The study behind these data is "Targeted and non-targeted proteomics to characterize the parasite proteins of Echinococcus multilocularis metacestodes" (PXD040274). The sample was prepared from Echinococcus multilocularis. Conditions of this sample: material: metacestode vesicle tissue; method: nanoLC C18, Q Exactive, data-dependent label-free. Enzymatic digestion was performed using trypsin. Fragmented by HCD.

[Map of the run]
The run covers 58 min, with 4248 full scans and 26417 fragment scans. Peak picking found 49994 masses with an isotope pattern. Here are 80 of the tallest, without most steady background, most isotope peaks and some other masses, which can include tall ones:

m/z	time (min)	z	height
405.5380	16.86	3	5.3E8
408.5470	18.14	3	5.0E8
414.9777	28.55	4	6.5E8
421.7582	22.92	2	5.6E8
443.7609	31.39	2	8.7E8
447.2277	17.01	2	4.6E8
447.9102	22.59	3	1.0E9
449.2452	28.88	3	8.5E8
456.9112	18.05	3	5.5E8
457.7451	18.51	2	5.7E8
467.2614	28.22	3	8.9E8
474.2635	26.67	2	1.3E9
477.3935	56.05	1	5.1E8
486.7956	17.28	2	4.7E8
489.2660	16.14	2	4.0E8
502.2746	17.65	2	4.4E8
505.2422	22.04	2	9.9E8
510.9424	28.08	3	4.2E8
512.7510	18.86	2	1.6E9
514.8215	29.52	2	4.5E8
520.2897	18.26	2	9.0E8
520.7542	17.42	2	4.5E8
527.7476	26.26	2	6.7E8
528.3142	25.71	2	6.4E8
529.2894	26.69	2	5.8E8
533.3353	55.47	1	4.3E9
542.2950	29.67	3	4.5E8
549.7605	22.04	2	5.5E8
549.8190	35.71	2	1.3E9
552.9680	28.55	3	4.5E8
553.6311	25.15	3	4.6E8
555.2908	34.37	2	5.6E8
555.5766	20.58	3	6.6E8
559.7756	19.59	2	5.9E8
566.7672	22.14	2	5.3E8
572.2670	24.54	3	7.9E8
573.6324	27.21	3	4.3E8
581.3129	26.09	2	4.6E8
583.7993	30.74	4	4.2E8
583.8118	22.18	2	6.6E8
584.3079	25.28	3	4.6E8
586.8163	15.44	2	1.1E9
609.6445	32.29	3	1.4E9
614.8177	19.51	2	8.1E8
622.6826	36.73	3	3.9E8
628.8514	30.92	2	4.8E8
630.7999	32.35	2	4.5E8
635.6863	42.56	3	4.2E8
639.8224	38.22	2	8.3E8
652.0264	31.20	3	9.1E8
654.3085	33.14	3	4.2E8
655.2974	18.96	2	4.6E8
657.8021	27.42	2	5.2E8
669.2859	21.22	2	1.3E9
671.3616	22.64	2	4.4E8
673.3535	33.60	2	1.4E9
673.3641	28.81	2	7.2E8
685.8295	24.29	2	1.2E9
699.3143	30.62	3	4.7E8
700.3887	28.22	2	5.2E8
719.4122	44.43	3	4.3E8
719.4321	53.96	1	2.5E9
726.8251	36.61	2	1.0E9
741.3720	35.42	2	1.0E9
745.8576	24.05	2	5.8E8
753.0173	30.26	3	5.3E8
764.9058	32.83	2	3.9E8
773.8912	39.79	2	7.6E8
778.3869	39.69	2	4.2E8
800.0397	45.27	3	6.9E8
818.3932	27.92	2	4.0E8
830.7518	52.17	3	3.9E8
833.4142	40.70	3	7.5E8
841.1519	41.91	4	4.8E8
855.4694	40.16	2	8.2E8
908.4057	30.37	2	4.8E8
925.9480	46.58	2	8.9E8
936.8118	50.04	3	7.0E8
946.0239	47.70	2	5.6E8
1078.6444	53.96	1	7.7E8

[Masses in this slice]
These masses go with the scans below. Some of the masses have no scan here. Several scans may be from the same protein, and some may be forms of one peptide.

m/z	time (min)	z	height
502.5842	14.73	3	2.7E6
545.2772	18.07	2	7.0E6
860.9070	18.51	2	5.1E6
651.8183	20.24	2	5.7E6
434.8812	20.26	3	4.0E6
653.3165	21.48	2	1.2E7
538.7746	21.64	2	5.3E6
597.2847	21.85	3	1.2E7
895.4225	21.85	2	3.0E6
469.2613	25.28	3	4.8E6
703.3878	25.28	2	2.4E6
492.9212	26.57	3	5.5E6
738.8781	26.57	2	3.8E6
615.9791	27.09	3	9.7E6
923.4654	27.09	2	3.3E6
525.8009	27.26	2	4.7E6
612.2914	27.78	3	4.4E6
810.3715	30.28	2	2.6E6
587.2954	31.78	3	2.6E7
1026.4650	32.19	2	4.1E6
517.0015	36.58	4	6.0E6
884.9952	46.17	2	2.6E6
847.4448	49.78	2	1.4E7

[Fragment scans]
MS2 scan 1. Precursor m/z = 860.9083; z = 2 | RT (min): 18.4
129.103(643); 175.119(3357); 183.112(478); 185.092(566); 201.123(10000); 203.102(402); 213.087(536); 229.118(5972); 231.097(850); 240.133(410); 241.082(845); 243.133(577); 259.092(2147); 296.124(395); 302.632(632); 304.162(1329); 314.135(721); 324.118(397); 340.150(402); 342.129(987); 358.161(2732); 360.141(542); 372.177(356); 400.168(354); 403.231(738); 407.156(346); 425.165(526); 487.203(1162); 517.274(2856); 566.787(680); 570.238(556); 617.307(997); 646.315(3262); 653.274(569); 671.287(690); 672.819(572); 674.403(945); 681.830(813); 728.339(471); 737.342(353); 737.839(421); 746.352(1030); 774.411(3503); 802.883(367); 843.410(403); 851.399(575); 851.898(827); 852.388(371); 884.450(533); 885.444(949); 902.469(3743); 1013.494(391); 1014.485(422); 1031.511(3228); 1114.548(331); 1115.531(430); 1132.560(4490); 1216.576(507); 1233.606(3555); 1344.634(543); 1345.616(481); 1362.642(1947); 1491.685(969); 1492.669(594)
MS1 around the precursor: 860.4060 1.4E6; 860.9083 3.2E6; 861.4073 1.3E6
Matched peaks:
y1	175.119
internal TT-H2O	185.092
a2	201.123
internal TT	203.102
internal ET-H2O	213.087
b2	229.118
internal ET	231.097
internal EE-H2O	241.082
internal LE	243.133
internal EE	259.092
y2	304.162
b3-H2O	340.150
internal EET-H2O	342.129
b3	358.161
internal EET	360.141
internal LEE	372.177
y3	403.231
b4	487.203
y4	517.274
y9++	566.787
b5-H2O	570.238
y10++	617.307
y5	646.315
b6-H2O	671.287
y11-H2O++	672.819
y11++	681.830
y12-H2O++	737.342
y12-NH3++	737.839
y12++	746.352
y6	774.411
p-H2O++	851.399
p-NH3++	851.898
y7-H2O	884.450
y7-NH3	885.444
y7	902.469
y8-H2O	1013.494
y8-NH3	1014.485
y8	1031.511
y9-H2O	1114.548
y9-NH3	1115.531
y9	1132.560
y10-NH3	1216.576
y10	1233.606
y11-H2O	1344.634
y11-NH3	1345.616
y11	1362.642
y12	1491.685
Best candidate: DLEETTEQKENVER with an M+1 precursor
How sure: 0.99
Other contenders: none close

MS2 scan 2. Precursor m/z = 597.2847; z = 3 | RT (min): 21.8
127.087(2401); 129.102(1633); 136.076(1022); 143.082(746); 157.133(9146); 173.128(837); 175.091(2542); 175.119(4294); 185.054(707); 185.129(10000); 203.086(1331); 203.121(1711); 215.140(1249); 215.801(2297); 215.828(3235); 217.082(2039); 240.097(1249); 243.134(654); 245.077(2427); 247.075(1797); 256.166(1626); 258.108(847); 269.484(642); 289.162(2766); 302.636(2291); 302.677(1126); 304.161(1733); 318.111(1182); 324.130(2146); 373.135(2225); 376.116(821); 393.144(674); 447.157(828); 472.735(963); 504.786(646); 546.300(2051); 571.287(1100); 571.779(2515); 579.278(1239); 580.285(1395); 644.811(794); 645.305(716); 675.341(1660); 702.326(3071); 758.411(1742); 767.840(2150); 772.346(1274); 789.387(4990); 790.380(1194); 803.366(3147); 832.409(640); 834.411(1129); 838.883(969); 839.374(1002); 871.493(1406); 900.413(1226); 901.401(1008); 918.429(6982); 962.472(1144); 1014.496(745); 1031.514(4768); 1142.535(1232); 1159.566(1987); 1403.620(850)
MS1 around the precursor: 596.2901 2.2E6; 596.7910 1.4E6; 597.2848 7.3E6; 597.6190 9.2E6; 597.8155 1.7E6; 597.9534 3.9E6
Matched peaks:
internal AA	143.082
a2	157.133
internal AM-CO	175.091
y1	175.119
b2	185.129
internal AM	203.086
internal LE-CO	215.140
internal DE-CO	217.082
internal EQ-H2O	240.097
internal LE	243.134
internal DE	245.077
internal MD	247.075
b3	256.166
internal EQ	258.108
y2	304.161
internal AMD	318.111
internal DEQ	373.135
internal MDE	376.116
internal AMDE	447.157
y4	546.300
y9-H2O++	571.287
y9-NH3++	571.779
y9++	580.285
y10++	644.811
y5	675.341
y11++	702.326
y12++	767.840
y6	789.387
y13++	803.366
y14++	838.883
y7-H2O	900.413
y7-NH3	901.401
y7	918.429
y8-NH3	1014.496
y8	1031.514
y9-NH3	1142.535
y9	1159.566
Best candidate: LAAMDEQLENENKER
How sure: 0.99
Other contenders: none close

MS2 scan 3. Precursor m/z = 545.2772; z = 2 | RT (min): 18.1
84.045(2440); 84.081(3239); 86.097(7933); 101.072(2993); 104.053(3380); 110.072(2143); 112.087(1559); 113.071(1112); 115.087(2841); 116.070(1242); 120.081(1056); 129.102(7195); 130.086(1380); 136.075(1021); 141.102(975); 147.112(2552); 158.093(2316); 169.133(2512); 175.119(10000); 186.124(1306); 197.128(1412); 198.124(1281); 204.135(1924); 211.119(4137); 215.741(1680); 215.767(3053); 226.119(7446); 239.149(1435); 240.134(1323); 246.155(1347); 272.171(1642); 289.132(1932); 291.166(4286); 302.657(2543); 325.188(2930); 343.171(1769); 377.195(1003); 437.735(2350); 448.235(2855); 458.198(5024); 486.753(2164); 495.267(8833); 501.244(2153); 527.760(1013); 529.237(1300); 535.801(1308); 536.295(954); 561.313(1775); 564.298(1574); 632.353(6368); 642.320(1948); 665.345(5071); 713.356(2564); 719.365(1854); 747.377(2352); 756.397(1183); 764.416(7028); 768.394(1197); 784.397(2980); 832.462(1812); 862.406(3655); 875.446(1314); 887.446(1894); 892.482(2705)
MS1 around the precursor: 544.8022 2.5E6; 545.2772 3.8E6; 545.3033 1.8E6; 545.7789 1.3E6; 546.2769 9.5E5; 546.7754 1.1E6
Matched peaks:
imm(L/I)	86.097
imm(M)	104.053
imm(R-NH3)	112.087
y1-NH3	158.093
y1	175.119
b2-NH3	211.119
y2-NH3	289.132
b3	343.171
y3	377.195
y4	448.235
b4	458.198
y9-NH3++	501.244
b5	529.237
y5	561.313
y6	632.353
b6	642.320
b7	713.356
y7	747.377
a8	756.397
b8	784.397
y8	862.406
Best candidate: ARDDAIAAMR
How sure: 0.99
Other contenders: none close

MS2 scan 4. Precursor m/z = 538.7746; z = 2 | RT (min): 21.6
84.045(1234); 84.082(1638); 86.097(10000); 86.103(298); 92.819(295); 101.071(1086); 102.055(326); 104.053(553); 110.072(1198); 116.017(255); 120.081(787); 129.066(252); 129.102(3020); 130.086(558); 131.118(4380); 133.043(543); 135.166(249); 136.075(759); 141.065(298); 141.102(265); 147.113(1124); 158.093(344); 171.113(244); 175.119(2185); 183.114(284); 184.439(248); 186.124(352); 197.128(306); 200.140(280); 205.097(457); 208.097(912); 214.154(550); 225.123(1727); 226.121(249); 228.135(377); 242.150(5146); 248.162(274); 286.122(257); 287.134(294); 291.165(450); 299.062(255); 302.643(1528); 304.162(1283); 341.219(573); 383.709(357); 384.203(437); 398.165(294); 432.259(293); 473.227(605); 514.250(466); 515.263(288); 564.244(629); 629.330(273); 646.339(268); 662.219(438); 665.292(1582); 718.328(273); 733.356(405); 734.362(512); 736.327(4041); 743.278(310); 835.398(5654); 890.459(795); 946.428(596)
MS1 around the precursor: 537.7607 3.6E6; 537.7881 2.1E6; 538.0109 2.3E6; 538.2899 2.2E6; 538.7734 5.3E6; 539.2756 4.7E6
Matched peaks:
imm(E-H2O)	84.045
imm(L/I)	86.097
imm(Q)	101.071
imm(E)	102.055
imm(M)	104.053
y1-NH3	158.093
internal VA	171.113
y1	175.119
internal QV-CO	200.140
a2	214.154
b2-NH3	225.123
internal QV	228.135
b2	242.150
y2-NH3	287.134
y2	304.162
b3	341.219
y8-H2O++	473.227
y4	564.244
y5	665.292
y6	736.327
y7	835.398
y8-NH3	946.428
Best candidate: LQVATMEER
How sure: 0.99
Other contenders: none close

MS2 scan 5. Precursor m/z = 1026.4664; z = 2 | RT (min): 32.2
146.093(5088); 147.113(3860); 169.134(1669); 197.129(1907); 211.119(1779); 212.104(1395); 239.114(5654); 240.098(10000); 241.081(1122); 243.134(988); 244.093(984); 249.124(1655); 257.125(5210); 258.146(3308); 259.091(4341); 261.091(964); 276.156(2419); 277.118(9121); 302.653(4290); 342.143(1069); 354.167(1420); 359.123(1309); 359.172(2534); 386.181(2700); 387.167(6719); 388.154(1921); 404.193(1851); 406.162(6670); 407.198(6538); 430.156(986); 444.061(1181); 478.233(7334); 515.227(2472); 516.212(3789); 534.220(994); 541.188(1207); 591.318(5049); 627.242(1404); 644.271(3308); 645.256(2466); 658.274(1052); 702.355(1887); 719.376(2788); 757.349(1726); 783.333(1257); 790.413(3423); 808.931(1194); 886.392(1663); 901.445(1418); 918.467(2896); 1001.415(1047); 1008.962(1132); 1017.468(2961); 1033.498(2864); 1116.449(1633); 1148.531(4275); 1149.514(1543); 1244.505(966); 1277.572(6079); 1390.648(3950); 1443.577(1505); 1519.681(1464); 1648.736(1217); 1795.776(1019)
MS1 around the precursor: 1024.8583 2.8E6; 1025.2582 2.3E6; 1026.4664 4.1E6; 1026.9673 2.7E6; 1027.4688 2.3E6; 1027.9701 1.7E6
Matched peaks:
y1	147.113
b2-H2O	239.114
b2-NH3	240.098
internal EE-H2O	241.081
internal EL	243.134
internal DQ	244.093
internal FE-CO	249.124
b2	257.125
y2-H2O	258.146
internal EE	259.091
internal ME	261.091
y2	276.156
internal FE	277.118
internal DDQ	359.123
b3-H2O	386.181
b3-NH3	387.167
internal FEE-H2O	388.154
b3	404.193
internal FEE	406.162
y3	407.198
internal DDQA	430.156
y4	478.233
b4-H2O	515.227
b4-NH3	516.212
internal QFEE	534.220
y5	591.318
b5-H2O	644.271
b5-NH3	645.256
y6-NH3	702.355
y6	719.376
b6-H2O	757.349
y7	790.413
b7-H2O	886.392
y8-NH3	901.445
y8	918.467
b8-H2O	1001.415
p-H2O++	1017.468
y9	1033.498
b9-H2O	1116.449
y10	1148.531
b10-H2O	1244.505
y11	1277.572
y12	1390.648
y13	1519.681
y14	1648.736
Best candidate: QQFEELEDDQAQLAMEK
How sure: 0.99
Other contenders: none close

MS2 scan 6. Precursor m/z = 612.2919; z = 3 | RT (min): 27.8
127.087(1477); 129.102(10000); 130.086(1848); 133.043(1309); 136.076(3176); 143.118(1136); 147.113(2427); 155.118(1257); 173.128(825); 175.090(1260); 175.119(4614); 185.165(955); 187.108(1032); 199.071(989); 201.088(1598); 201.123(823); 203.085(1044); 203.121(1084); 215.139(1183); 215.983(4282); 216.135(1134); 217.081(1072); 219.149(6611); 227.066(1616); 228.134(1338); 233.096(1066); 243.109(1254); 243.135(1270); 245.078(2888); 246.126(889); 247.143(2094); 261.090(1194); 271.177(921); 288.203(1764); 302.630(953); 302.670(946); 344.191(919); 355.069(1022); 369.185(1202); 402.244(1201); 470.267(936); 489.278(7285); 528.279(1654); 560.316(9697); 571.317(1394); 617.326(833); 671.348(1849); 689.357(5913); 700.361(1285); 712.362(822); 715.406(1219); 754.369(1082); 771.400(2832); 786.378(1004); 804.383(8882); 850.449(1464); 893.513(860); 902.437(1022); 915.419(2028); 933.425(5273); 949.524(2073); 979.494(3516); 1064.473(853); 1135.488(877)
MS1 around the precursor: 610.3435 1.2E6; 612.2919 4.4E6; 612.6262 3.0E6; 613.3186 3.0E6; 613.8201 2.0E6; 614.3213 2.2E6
Matched peaks:
internal AM-CO	175.090
y1	175.119
internal EA	201.088
internal AM	203.085
internal LE-CO	215.139
b2	216.135
internal ED-CO	217.081
internal ED-H2O	227.066
internal NL	228.134
internal ME-CO	233.096
internal QN	243.109
internal LE	243.135
internal ED	245.078
internal ME	261.090
y2-NH3	271.177
y2	288.203
b3	344.191
y3	402.244
y4	489.278
y5	560.316
b5	571.317
y6-H2O	671.348
y6	689.357
b6	700.361
b7-NH3	754.369
b7	771.400
y7-H2O	786.378
y7	804.383
b8	902.437
y8-H2O	915.419
y8	933.425
y9	1064.473
y10	1135.488
Best candidate: SKQNLEAMEDEASNLR
How sure: 0.99
Other contenders: none close

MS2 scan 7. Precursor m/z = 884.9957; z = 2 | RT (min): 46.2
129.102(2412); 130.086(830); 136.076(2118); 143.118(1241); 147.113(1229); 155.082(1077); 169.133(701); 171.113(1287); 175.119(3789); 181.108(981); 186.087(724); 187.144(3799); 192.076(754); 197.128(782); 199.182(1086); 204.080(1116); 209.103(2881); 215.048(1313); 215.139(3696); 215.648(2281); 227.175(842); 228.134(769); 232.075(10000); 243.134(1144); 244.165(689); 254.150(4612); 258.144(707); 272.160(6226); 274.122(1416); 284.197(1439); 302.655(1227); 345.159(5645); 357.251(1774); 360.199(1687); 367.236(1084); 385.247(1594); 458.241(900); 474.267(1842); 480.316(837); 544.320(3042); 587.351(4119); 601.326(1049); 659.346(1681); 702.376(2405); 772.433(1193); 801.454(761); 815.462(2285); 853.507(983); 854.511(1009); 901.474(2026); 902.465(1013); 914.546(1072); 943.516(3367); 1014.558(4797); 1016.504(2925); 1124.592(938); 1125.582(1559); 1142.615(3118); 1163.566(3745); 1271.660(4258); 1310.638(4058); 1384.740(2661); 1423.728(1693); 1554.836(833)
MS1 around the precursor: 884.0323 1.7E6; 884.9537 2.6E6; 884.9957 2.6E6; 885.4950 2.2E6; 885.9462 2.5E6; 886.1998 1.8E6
Matched peaks:
internal LG-CO	143.118
internal LG	171.113
y1	175.119
a2	187.144
b2-H2O	197.128
internal LL-CO	199.182
b2	215.139
internal LL	227.175
internal LE	243.134
a3	244.165
b3-H2O	254.150
b3	272.160
internal LGL	284.197
a4	357.251
b4-H2O	367.236
b4	385.247
y4	474.267
b5-H2O	480.316
y5	587.351
y6	702.376
y7	815.462
y8	943.516
y9	1014.558
y10-NH3	1125.582
y10	1142.615
y11	1271.660
y12	1384.740
y14	1554.836
Best candidate: TLGLLEQAQIDLGLER
How sure: 0.99
Other contenders: none close
Probable co-eluting peptide: AC(+57.02)IIFFDEIDAIGGAR, charge 2, m/z 884.44; its peaks: b2 232.075, b3 345.159, y4 360.199, b4 458.241, y6 544.320, y7 659.346, y8 772.433, y9 901.474, y10 1016.504, y11 1163.566, y12 1310.638, y13 1423.728

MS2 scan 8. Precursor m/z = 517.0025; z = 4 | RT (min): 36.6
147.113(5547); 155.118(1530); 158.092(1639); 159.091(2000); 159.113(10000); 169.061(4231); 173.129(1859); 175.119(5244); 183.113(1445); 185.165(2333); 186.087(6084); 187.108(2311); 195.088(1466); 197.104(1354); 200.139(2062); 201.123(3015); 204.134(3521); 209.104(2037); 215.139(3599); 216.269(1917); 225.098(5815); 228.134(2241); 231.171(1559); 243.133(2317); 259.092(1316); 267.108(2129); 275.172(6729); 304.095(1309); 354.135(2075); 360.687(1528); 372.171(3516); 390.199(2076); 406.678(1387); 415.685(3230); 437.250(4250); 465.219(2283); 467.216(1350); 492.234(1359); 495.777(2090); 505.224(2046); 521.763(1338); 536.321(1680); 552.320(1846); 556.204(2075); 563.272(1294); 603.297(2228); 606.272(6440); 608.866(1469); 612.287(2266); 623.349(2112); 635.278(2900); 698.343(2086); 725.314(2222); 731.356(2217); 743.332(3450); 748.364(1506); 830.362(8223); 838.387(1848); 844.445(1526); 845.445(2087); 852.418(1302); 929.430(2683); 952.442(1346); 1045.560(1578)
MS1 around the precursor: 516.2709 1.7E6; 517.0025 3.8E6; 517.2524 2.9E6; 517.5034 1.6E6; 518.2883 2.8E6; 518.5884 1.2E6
Matched peaks:
y1	147.113
a2	158.092
b2-NH3	169.061
internal LS-CO	173.129
internal LS-H2O	183.113
b2	186.087
y2-NH3	187.108
internal SH-CO	197.104
internal LS	201.123
y2	204.134
internal EL-CO	215.139
internal SH	225.098
internal EL	243.133
internal EE	259.092
internal HE	267.108
y3	275.172
y7++	372.171
y4	390.199
y8-H2O++	406.678
y8++	415.685
y9++	465.219
y5	505.224
y10++	521.763
y6	606.272
b6-NH3	635.278
y13-H2O++	698.343
y7-H2O	725.314
y7	743.332
b7-NH3	748.364
y8	830.362
y9	929.430
Best candidate: ANLSHELEELVSHTDDAGK
How sure: 0.99
Other contenders: none close
Probable co-eluting peptide: VQAHPTLKDLLNDSVYVR, charge 4, m/z 517.78; its peaks: y1 175.119, b2 228.134, y3 437.250, y4 536.321, y5 623.349, y7 852.418

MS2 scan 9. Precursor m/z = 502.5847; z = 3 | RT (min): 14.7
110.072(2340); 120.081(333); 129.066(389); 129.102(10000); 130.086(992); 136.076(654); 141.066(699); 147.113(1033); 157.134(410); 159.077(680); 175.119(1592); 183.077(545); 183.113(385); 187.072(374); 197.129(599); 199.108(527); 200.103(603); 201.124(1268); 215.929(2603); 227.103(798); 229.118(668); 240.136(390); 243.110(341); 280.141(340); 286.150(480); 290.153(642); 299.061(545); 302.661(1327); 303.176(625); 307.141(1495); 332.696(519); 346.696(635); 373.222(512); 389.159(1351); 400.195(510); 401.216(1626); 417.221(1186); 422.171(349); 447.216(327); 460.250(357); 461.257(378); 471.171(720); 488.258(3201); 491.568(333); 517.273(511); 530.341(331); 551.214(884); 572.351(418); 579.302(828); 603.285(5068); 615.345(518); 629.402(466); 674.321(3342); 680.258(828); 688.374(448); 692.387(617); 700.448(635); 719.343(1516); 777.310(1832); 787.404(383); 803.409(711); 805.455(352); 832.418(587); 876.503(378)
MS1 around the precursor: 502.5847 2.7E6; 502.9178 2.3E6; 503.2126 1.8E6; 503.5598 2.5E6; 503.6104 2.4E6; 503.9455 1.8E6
Matched peaks:
b2++	129.102
internal AD-CO	159.077
y1	175.119
internal AD	187.072
internal DL-CO	201.124
internal DL	229.118
internal NQ	243.110
y2-NH3	286.150
b5++	302.661
y2	303.176
y3-NH3	400.195
y3	417.221
y4	488.258
b4	517.273
y5	603.285
y6	674.321
b6	719.343
y7	787.404
b7	832.418
Best candidate: KKMESDLADANQR
How sure: 0.99
Other contenders: none close

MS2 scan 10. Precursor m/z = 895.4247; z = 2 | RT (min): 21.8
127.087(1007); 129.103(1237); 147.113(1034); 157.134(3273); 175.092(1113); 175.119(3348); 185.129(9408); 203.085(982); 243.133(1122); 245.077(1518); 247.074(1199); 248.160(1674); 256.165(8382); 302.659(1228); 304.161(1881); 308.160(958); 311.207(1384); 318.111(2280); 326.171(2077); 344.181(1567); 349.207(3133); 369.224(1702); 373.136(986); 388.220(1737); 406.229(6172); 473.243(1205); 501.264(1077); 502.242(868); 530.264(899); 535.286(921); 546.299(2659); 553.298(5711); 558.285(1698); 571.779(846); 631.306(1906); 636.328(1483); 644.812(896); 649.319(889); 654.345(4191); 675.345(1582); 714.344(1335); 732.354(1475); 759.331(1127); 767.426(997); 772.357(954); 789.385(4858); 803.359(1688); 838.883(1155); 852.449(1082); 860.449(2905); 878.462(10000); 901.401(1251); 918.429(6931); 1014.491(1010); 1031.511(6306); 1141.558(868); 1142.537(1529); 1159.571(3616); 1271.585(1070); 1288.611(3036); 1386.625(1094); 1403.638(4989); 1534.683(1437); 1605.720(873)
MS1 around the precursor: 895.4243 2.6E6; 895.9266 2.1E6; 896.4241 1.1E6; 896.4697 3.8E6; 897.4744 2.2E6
The same neutral mass as scan 2, in a different charge state and at about the same time. Recurring here: scan 2's y5, y6, y7, y8, y9, y10++, y13++ and y14++.
Matched peaks:
a2	157.134
y1	175.119
b2	185.129
internal AM	203.085
internal LE	243.133
internal DE	245.077
internal MD	247.074
b3	256.165
y2	304.161
internal AMD	318.111
internal DEQ	373.136
y4	546.299
y9-NH3++	571.779
y10++	644.812
y5	675.345
b7	759.331
y6-NH3	772.357
y6	789.385
y13++	803.359
y14++	838.883
y7-NH3	901.401
y7	918.429
y8-NH3	1014.491
y8	1031.511
y9-H2O	1141.558
y9-NH3	1142.537
y9	1159.571
y10-NH3	1271.585
y10	1288.611
y11-NH3	1386.625
y11	1403.638
y12	1534.683
y13	1605.720
Best candidate: LAAMDEQLENENKER
How sure: 0.99
Other contenders: none close

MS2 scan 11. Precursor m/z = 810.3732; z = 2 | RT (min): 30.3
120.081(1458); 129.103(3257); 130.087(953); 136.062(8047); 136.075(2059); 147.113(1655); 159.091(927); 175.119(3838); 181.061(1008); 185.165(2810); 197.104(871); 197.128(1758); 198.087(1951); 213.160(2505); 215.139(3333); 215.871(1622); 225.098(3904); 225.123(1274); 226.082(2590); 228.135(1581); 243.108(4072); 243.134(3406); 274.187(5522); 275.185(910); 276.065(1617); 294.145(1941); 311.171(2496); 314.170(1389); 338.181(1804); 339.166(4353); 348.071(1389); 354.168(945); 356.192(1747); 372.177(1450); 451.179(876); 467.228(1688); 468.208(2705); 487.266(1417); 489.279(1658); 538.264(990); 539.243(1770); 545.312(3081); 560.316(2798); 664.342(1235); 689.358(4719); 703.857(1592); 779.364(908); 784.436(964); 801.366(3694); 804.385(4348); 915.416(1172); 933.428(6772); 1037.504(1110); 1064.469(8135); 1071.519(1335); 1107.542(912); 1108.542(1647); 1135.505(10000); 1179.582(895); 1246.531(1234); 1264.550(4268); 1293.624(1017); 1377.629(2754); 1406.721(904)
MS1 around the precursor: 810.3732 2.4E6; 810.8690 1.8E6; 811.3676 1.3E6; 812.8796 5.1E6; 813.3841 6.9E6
Compared with scan 6, the neutral mass is about 215.12 Da lighter. The peaks in common include that scan's y1, y4, y5, y6, y7, y8, y9 and y10. Moved by the same mass: that scan's b5 to 356.192 (b3 here).
Matched peaks:
y1	175.119
internal LE-CO	215.139
b2-H2O	225.098
internal LE-H2O	225.123
b2-NH3	226.082
internal NL	228.135
b2	243.108
internal LE	243.134
internal LEA	314.170
b3-H2O	338.181
b3-NH3	339.166
b3	356.192
b4-H2O	467.228
b4-NH3	468.208
y4	489.279
b5-H2O	538.264
b5-NH3	539.243
y5	560.316
y6	689.358
p-H2O++	801.366
y7	804.385
y8-H2O	915.416
y8	933.428
y9	1064.469
y10	1135.505
y11-H2O	1246.531
y11	1264.550
y12	1377.629
Best candidate: QNLEAMEDEASNLR
How sure: 0.99
Other contenders: none close

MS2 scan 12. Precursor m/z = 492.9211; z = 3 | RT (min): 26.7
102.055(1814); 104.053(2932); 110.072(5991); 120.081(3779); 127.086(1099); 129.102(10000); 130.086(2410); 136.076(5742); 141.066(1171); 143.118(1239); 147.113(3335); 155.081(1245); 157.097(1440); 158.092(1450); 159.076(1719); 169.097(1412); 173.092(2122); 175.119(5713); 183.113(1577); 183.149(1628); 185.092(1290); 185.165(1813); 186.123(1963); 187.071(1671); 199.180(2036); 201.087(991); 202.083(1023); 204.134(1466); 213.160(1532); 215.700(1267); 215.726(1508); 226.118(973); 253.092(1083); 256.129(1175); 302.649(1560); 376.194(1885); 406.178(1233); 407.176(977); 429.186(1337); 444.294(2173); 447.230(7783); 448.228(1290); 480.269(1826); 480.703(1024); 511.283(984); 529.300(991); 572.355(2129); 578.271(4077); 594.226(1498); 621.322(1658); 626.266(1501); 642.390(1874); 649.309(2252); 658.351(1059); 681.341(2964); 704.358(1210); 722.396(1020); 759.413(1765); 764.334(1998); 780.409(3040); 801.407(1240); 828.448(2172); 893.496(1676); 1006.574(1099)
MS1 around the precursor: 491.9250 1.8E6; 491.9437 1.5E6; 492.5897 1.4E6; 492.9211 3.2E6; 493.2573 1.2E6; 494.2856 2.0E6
Matched peaks:
imm(E)	102.055
imm(M)	104.053
y1-NH3	158.092
y1	175.119
y3	376.194
y4	447.230
b5-H2O	511.283
b5	529.300
y5	578.271
b6	642.390
y6	649.309
y7	764.334
b8	828.448
Best candidate: KLEASLADAMANSR
How sure: 0.99
Other contenders: none close

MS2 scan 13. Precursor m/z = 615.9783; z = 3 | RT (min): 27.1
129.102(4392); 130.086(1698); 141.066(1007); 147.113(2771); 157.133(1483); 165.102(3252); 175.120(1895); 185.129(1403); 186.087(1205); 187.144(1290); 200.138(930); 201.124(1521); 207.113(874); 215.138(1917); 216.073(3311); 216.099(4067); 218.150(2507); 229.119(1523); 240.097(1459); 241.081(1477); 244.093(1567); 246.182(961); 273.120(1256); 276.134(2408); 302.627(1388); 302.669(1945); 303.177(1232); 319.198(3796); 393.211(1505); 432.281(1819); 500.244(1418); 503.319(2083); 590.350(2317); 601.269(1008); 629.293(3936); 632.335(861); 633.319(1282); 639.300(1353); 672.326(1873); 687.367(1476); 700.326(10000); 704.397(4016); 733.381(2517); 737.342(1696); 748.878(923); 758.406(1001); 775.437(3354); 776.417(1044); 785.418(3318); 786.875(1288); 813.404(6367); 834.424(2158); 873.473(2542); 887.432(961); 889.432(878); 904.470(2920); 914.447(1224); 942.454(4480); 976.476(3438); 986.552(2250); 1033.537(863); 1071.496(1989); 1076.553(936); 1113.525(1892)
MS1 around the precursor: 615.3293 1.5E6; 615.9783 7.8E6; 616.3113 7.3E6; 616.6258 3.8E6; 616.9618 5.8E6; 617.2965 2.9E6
Matched peaks:
y1-H2O	129.102
y1-NH3	130.086
y1	147.113
internal AL-CO	157.133
internal AL	185.129
internal AN	186.087
internal LT-CO	187.144
y2-H2O	200.138
a2	201.124
internal LT	215.138
y2	218.150
b2	229.119
internal ANS	273.120
y3	319.198
y4	432.281
b4	500.244
y5	503.319
y6	590.350
b5	629.293
a6	672.326
y7-NH3	687.367
b6	700.326
y7	704.397
y8-NH3	758.406
y8	775.437
a7	785.418
b7	813.404
y9	904.470
b8	942.454
b9	1071.496
Best candidate: VERDEALEEANSALTAK
How sure: 0.99
Other contenders: none close

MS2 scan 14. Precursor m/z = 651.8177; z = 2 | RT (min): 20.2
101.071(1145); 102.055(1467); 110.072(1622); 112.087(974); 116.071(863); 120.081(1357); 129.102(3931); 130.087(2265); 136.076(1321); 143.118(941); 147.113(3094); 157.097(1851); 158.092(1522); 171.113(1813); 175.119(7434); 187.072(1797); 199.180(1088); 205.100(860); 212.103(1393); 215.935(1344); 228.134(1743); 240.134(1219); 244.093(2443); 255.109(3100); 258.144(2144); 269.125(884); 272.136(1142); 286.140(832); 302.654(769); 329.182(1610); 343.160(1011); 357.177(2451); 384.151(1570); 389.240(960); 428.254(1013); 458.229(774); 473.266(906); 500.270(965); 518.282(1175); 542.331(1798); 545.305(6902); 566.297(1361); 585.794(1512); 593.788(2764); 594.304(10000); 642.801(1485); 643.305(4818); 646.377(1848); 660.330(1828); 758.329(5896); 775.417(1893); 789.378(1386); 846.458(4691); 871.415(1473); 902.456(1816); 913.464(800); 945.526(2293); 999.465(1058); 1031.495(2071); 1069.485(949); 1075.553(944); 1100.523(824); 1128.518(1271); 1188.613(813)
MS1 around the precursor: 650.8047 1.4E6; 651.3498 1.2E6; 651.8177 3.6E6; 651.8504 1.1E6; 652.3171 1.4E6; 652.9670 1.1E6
Matched peaks:
imm(Q)	101.071
imm(E)	102.055
imm(R-NH3)	112.087
y1-NH3	158.092
y1	175.119
b2-NH3	255.109
b2	272.136
internal DLQ	357.177
b3-NH3	384.151
y4	545.305
y9-NH3++	585.794
y9++	594.304
b5	643.305
y5	660.330
b6	758.329
y6	789.378
b7	871.415
y7	902.456
b8	999.465
y8	1031.495
a9	1100.523
b9	1128.518
Best candidate: DRELEDLQER
How sure: 0.99
Other contenders: none close

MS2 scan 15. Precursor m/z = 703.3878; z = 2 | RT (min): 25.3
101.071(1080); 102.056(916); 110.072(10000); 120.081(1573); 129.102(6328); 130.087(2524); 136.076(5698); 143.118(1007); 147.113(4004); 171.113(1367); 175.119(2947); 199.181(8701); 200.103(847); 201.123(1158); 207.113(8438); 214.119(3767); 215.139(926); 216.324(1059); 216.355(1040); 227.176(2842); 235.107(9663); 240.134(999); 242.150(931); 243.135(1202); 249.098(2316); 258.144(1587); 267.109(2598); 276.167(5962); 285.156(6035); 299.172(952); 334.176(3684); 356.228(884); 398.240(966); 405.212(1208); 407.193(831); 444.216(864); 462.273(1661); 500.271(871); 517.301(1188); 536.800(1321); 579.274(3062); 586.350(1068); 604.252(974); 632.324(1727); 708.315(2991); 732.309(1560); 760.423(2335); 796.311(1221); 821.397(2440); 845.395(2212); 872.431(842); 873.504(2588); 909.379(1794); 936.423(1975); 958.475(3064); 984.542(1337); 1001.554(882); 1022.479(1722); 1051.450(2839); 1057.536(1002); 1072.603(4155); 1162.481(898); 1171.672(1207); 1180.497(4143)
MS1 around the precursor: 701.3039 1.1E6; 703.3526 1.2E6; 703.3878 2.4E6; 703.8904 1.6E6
Matched peaks:
imm(Q)	101.071
imm(E)	102.056
y1-H2O	129.102
y1-NH3	130.087
imm(Y)	136.076
y1	147.113
a2	207.113
b2	235.107
y2-H2O	258.144
internal VAQ	299.172
b3	334.176
b4	405.212
y4-NH3	500.271
y4	517.301
y9++	536.800
y5	632.324
y6	760.423
y7	873.504
y8-NH3	984.542
y8	1001.554
y9	1072.603
y10	1171.672
Best candidate: AYVAQLKDQLEK
How sure: 0.99
Other contenders: none close
Probable co-eluting peptide: LLEDDLESTDTR, charge 2, m/z 703.83; its peaks: y1 175.119, b2 227.176, y2 276.167, y5 579.274, y6 708.315, y7 821.397, y8 936.423, y9 1051.450, y10 1180.497

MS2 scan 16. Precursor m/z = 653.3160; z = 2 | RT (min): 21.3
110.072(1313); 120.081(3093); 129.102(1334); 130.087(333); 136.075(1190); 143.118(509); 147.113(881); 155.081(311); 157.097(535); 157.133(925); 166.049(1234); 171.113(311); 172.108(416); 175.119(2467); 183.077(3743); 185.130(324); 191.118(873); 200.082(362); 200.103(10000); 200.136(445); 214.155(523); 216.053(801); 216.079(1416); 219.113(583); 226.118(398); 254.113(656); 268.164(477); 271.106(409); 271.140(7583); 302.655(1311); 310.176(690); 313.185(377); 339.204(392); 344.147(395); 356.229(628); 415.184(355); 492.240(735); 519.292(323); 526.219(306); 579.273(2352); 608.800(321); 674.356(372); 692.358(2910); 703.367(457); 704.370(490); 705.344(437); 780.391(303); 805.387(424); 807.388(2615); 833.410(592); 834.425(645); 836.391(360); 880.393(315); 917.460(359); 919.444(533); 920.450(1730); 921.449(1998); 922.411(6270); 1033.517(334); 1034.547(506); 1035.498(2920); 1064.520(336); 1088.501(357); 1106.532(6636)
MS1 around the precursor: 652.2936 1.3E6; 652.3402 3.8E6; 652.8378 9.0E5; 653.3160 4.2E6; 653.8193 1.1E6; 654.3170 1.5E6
Matched peaks:
internal AI-CO	157.133
a2	172.108
y1	175.119
b2-NH3	183.077
internal AI	185.130
b2	200.103
b3-NH3	254.113
b3	271.140
internal QAI	313.185
internal IDD	344.147
internal AIDD	415.184
y4	492.240
y5	579.273
y11-H2O++	608.800
y6	692.358
y7	807.388
y8	922.411
y9	1035.498
y10	1106.532
Best candidate: AQAIDDLSTSER
How sure: 0.99
Other contenders: none close

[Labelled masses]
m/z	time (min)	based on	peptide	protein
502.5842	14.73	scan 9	KKMESDLADANQR	Myosin heavy chain non muscle (A0A068Y5H6)
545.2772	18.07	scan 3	ARDDAIAAMR	Myosin heavy chain non muscle (A0A068Y5H6)
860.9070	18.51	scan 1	DLEETTEQKENVER with an M+1 precursor	Myosin heavy chain non muscle (A0A068Y5H6)
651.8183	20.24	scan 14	DRELEDLQER	Myosin heavy chain non muscle (A0A068Y5H6)
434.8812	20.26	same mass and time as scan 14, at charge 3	DRELEDLQER	Myosin heavy chain non muscle (A0A068Y5H6)
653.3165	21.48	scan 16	AQAIDDLSTSER	Myosin heavy chain non muscle (A0A068Y5H6)
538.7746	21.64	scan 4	LQVATMEER	Myosin heavy chain non muscle (A0A068Y5H6)
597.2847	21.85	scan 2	LAAMDEQLENENKER	Myosin heavy chain non muscle (A0A068Y5H6)
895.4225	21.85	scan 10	LAAMDEQLENENKER	Myosin heavy chain non muscle (A0A068Y5H6)
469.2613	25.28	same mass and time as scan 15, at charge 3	AYVAQLKDQLEK	Myosin heavy chain non muscle (A0A068Y5H6)
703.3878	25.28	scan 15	AYVAQLKDQLEK	Myosin heavy chain non muscle (A0A068Y5H6)
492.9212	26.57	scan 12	KLEASLADAMANSR	Myosin heavy chain non muscle (A0A068Y5H6)
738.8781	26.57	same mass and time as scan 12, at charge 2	KLEASLADAMANSR	Myosin heavy chain non muscle (A0A068Y5H6)
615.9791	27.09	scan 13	VERDEALEEANSALTAK	Myosin heavy chain non muscle (A0A068Y5H6)
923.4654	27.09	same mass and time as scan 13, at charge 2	VERDEALEEANSALTAK	Myosin heavy chain non muscle (A0A068Y5H6)
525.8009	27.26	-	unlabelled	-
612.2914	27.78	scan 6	SKQNLEAMEDEASNLR	Myosin heavy chain non muscle (A0A068Y5H6)
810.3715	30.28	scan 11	QNLEAMEDEASNLR	Myosin heavy chain non muscle (A0A068Y5H6)
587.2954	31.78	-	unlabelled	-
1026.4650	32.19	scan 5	QQFEELEDDQAQLAMEK	Myosin heavy chain non muscle (A0A068Y5H6)
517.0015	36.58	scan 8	ANLSHELEELVSHTDDAGK	Myosin heavy chain non muscle (A0A068Y5H6)
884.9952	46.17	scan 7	TLGLLEQAQIDLGLER	Myosin heavy chain non muscle (A0A068Y5H6)
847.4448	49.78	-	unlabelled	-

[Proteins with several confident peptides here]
- Scans 1, 2, 3, 4, 5, 6, 7, 8, 9, 10, 11, 12, 13, 14, 15 and 16: 15 peptides of Myosin heavy chain non muscle (EmuJ_000479300, A0A068Y5H6). These scans cover residues 1460-1473, 1497-1506, 1515-1533, 1554-1570, 1628-1640, 1675-1684, 1698-1709, 1716-1732, 1770-1785, 1822-1845, 1871-1882, 1890-1905 and 1914-1927 of its 1990 residues.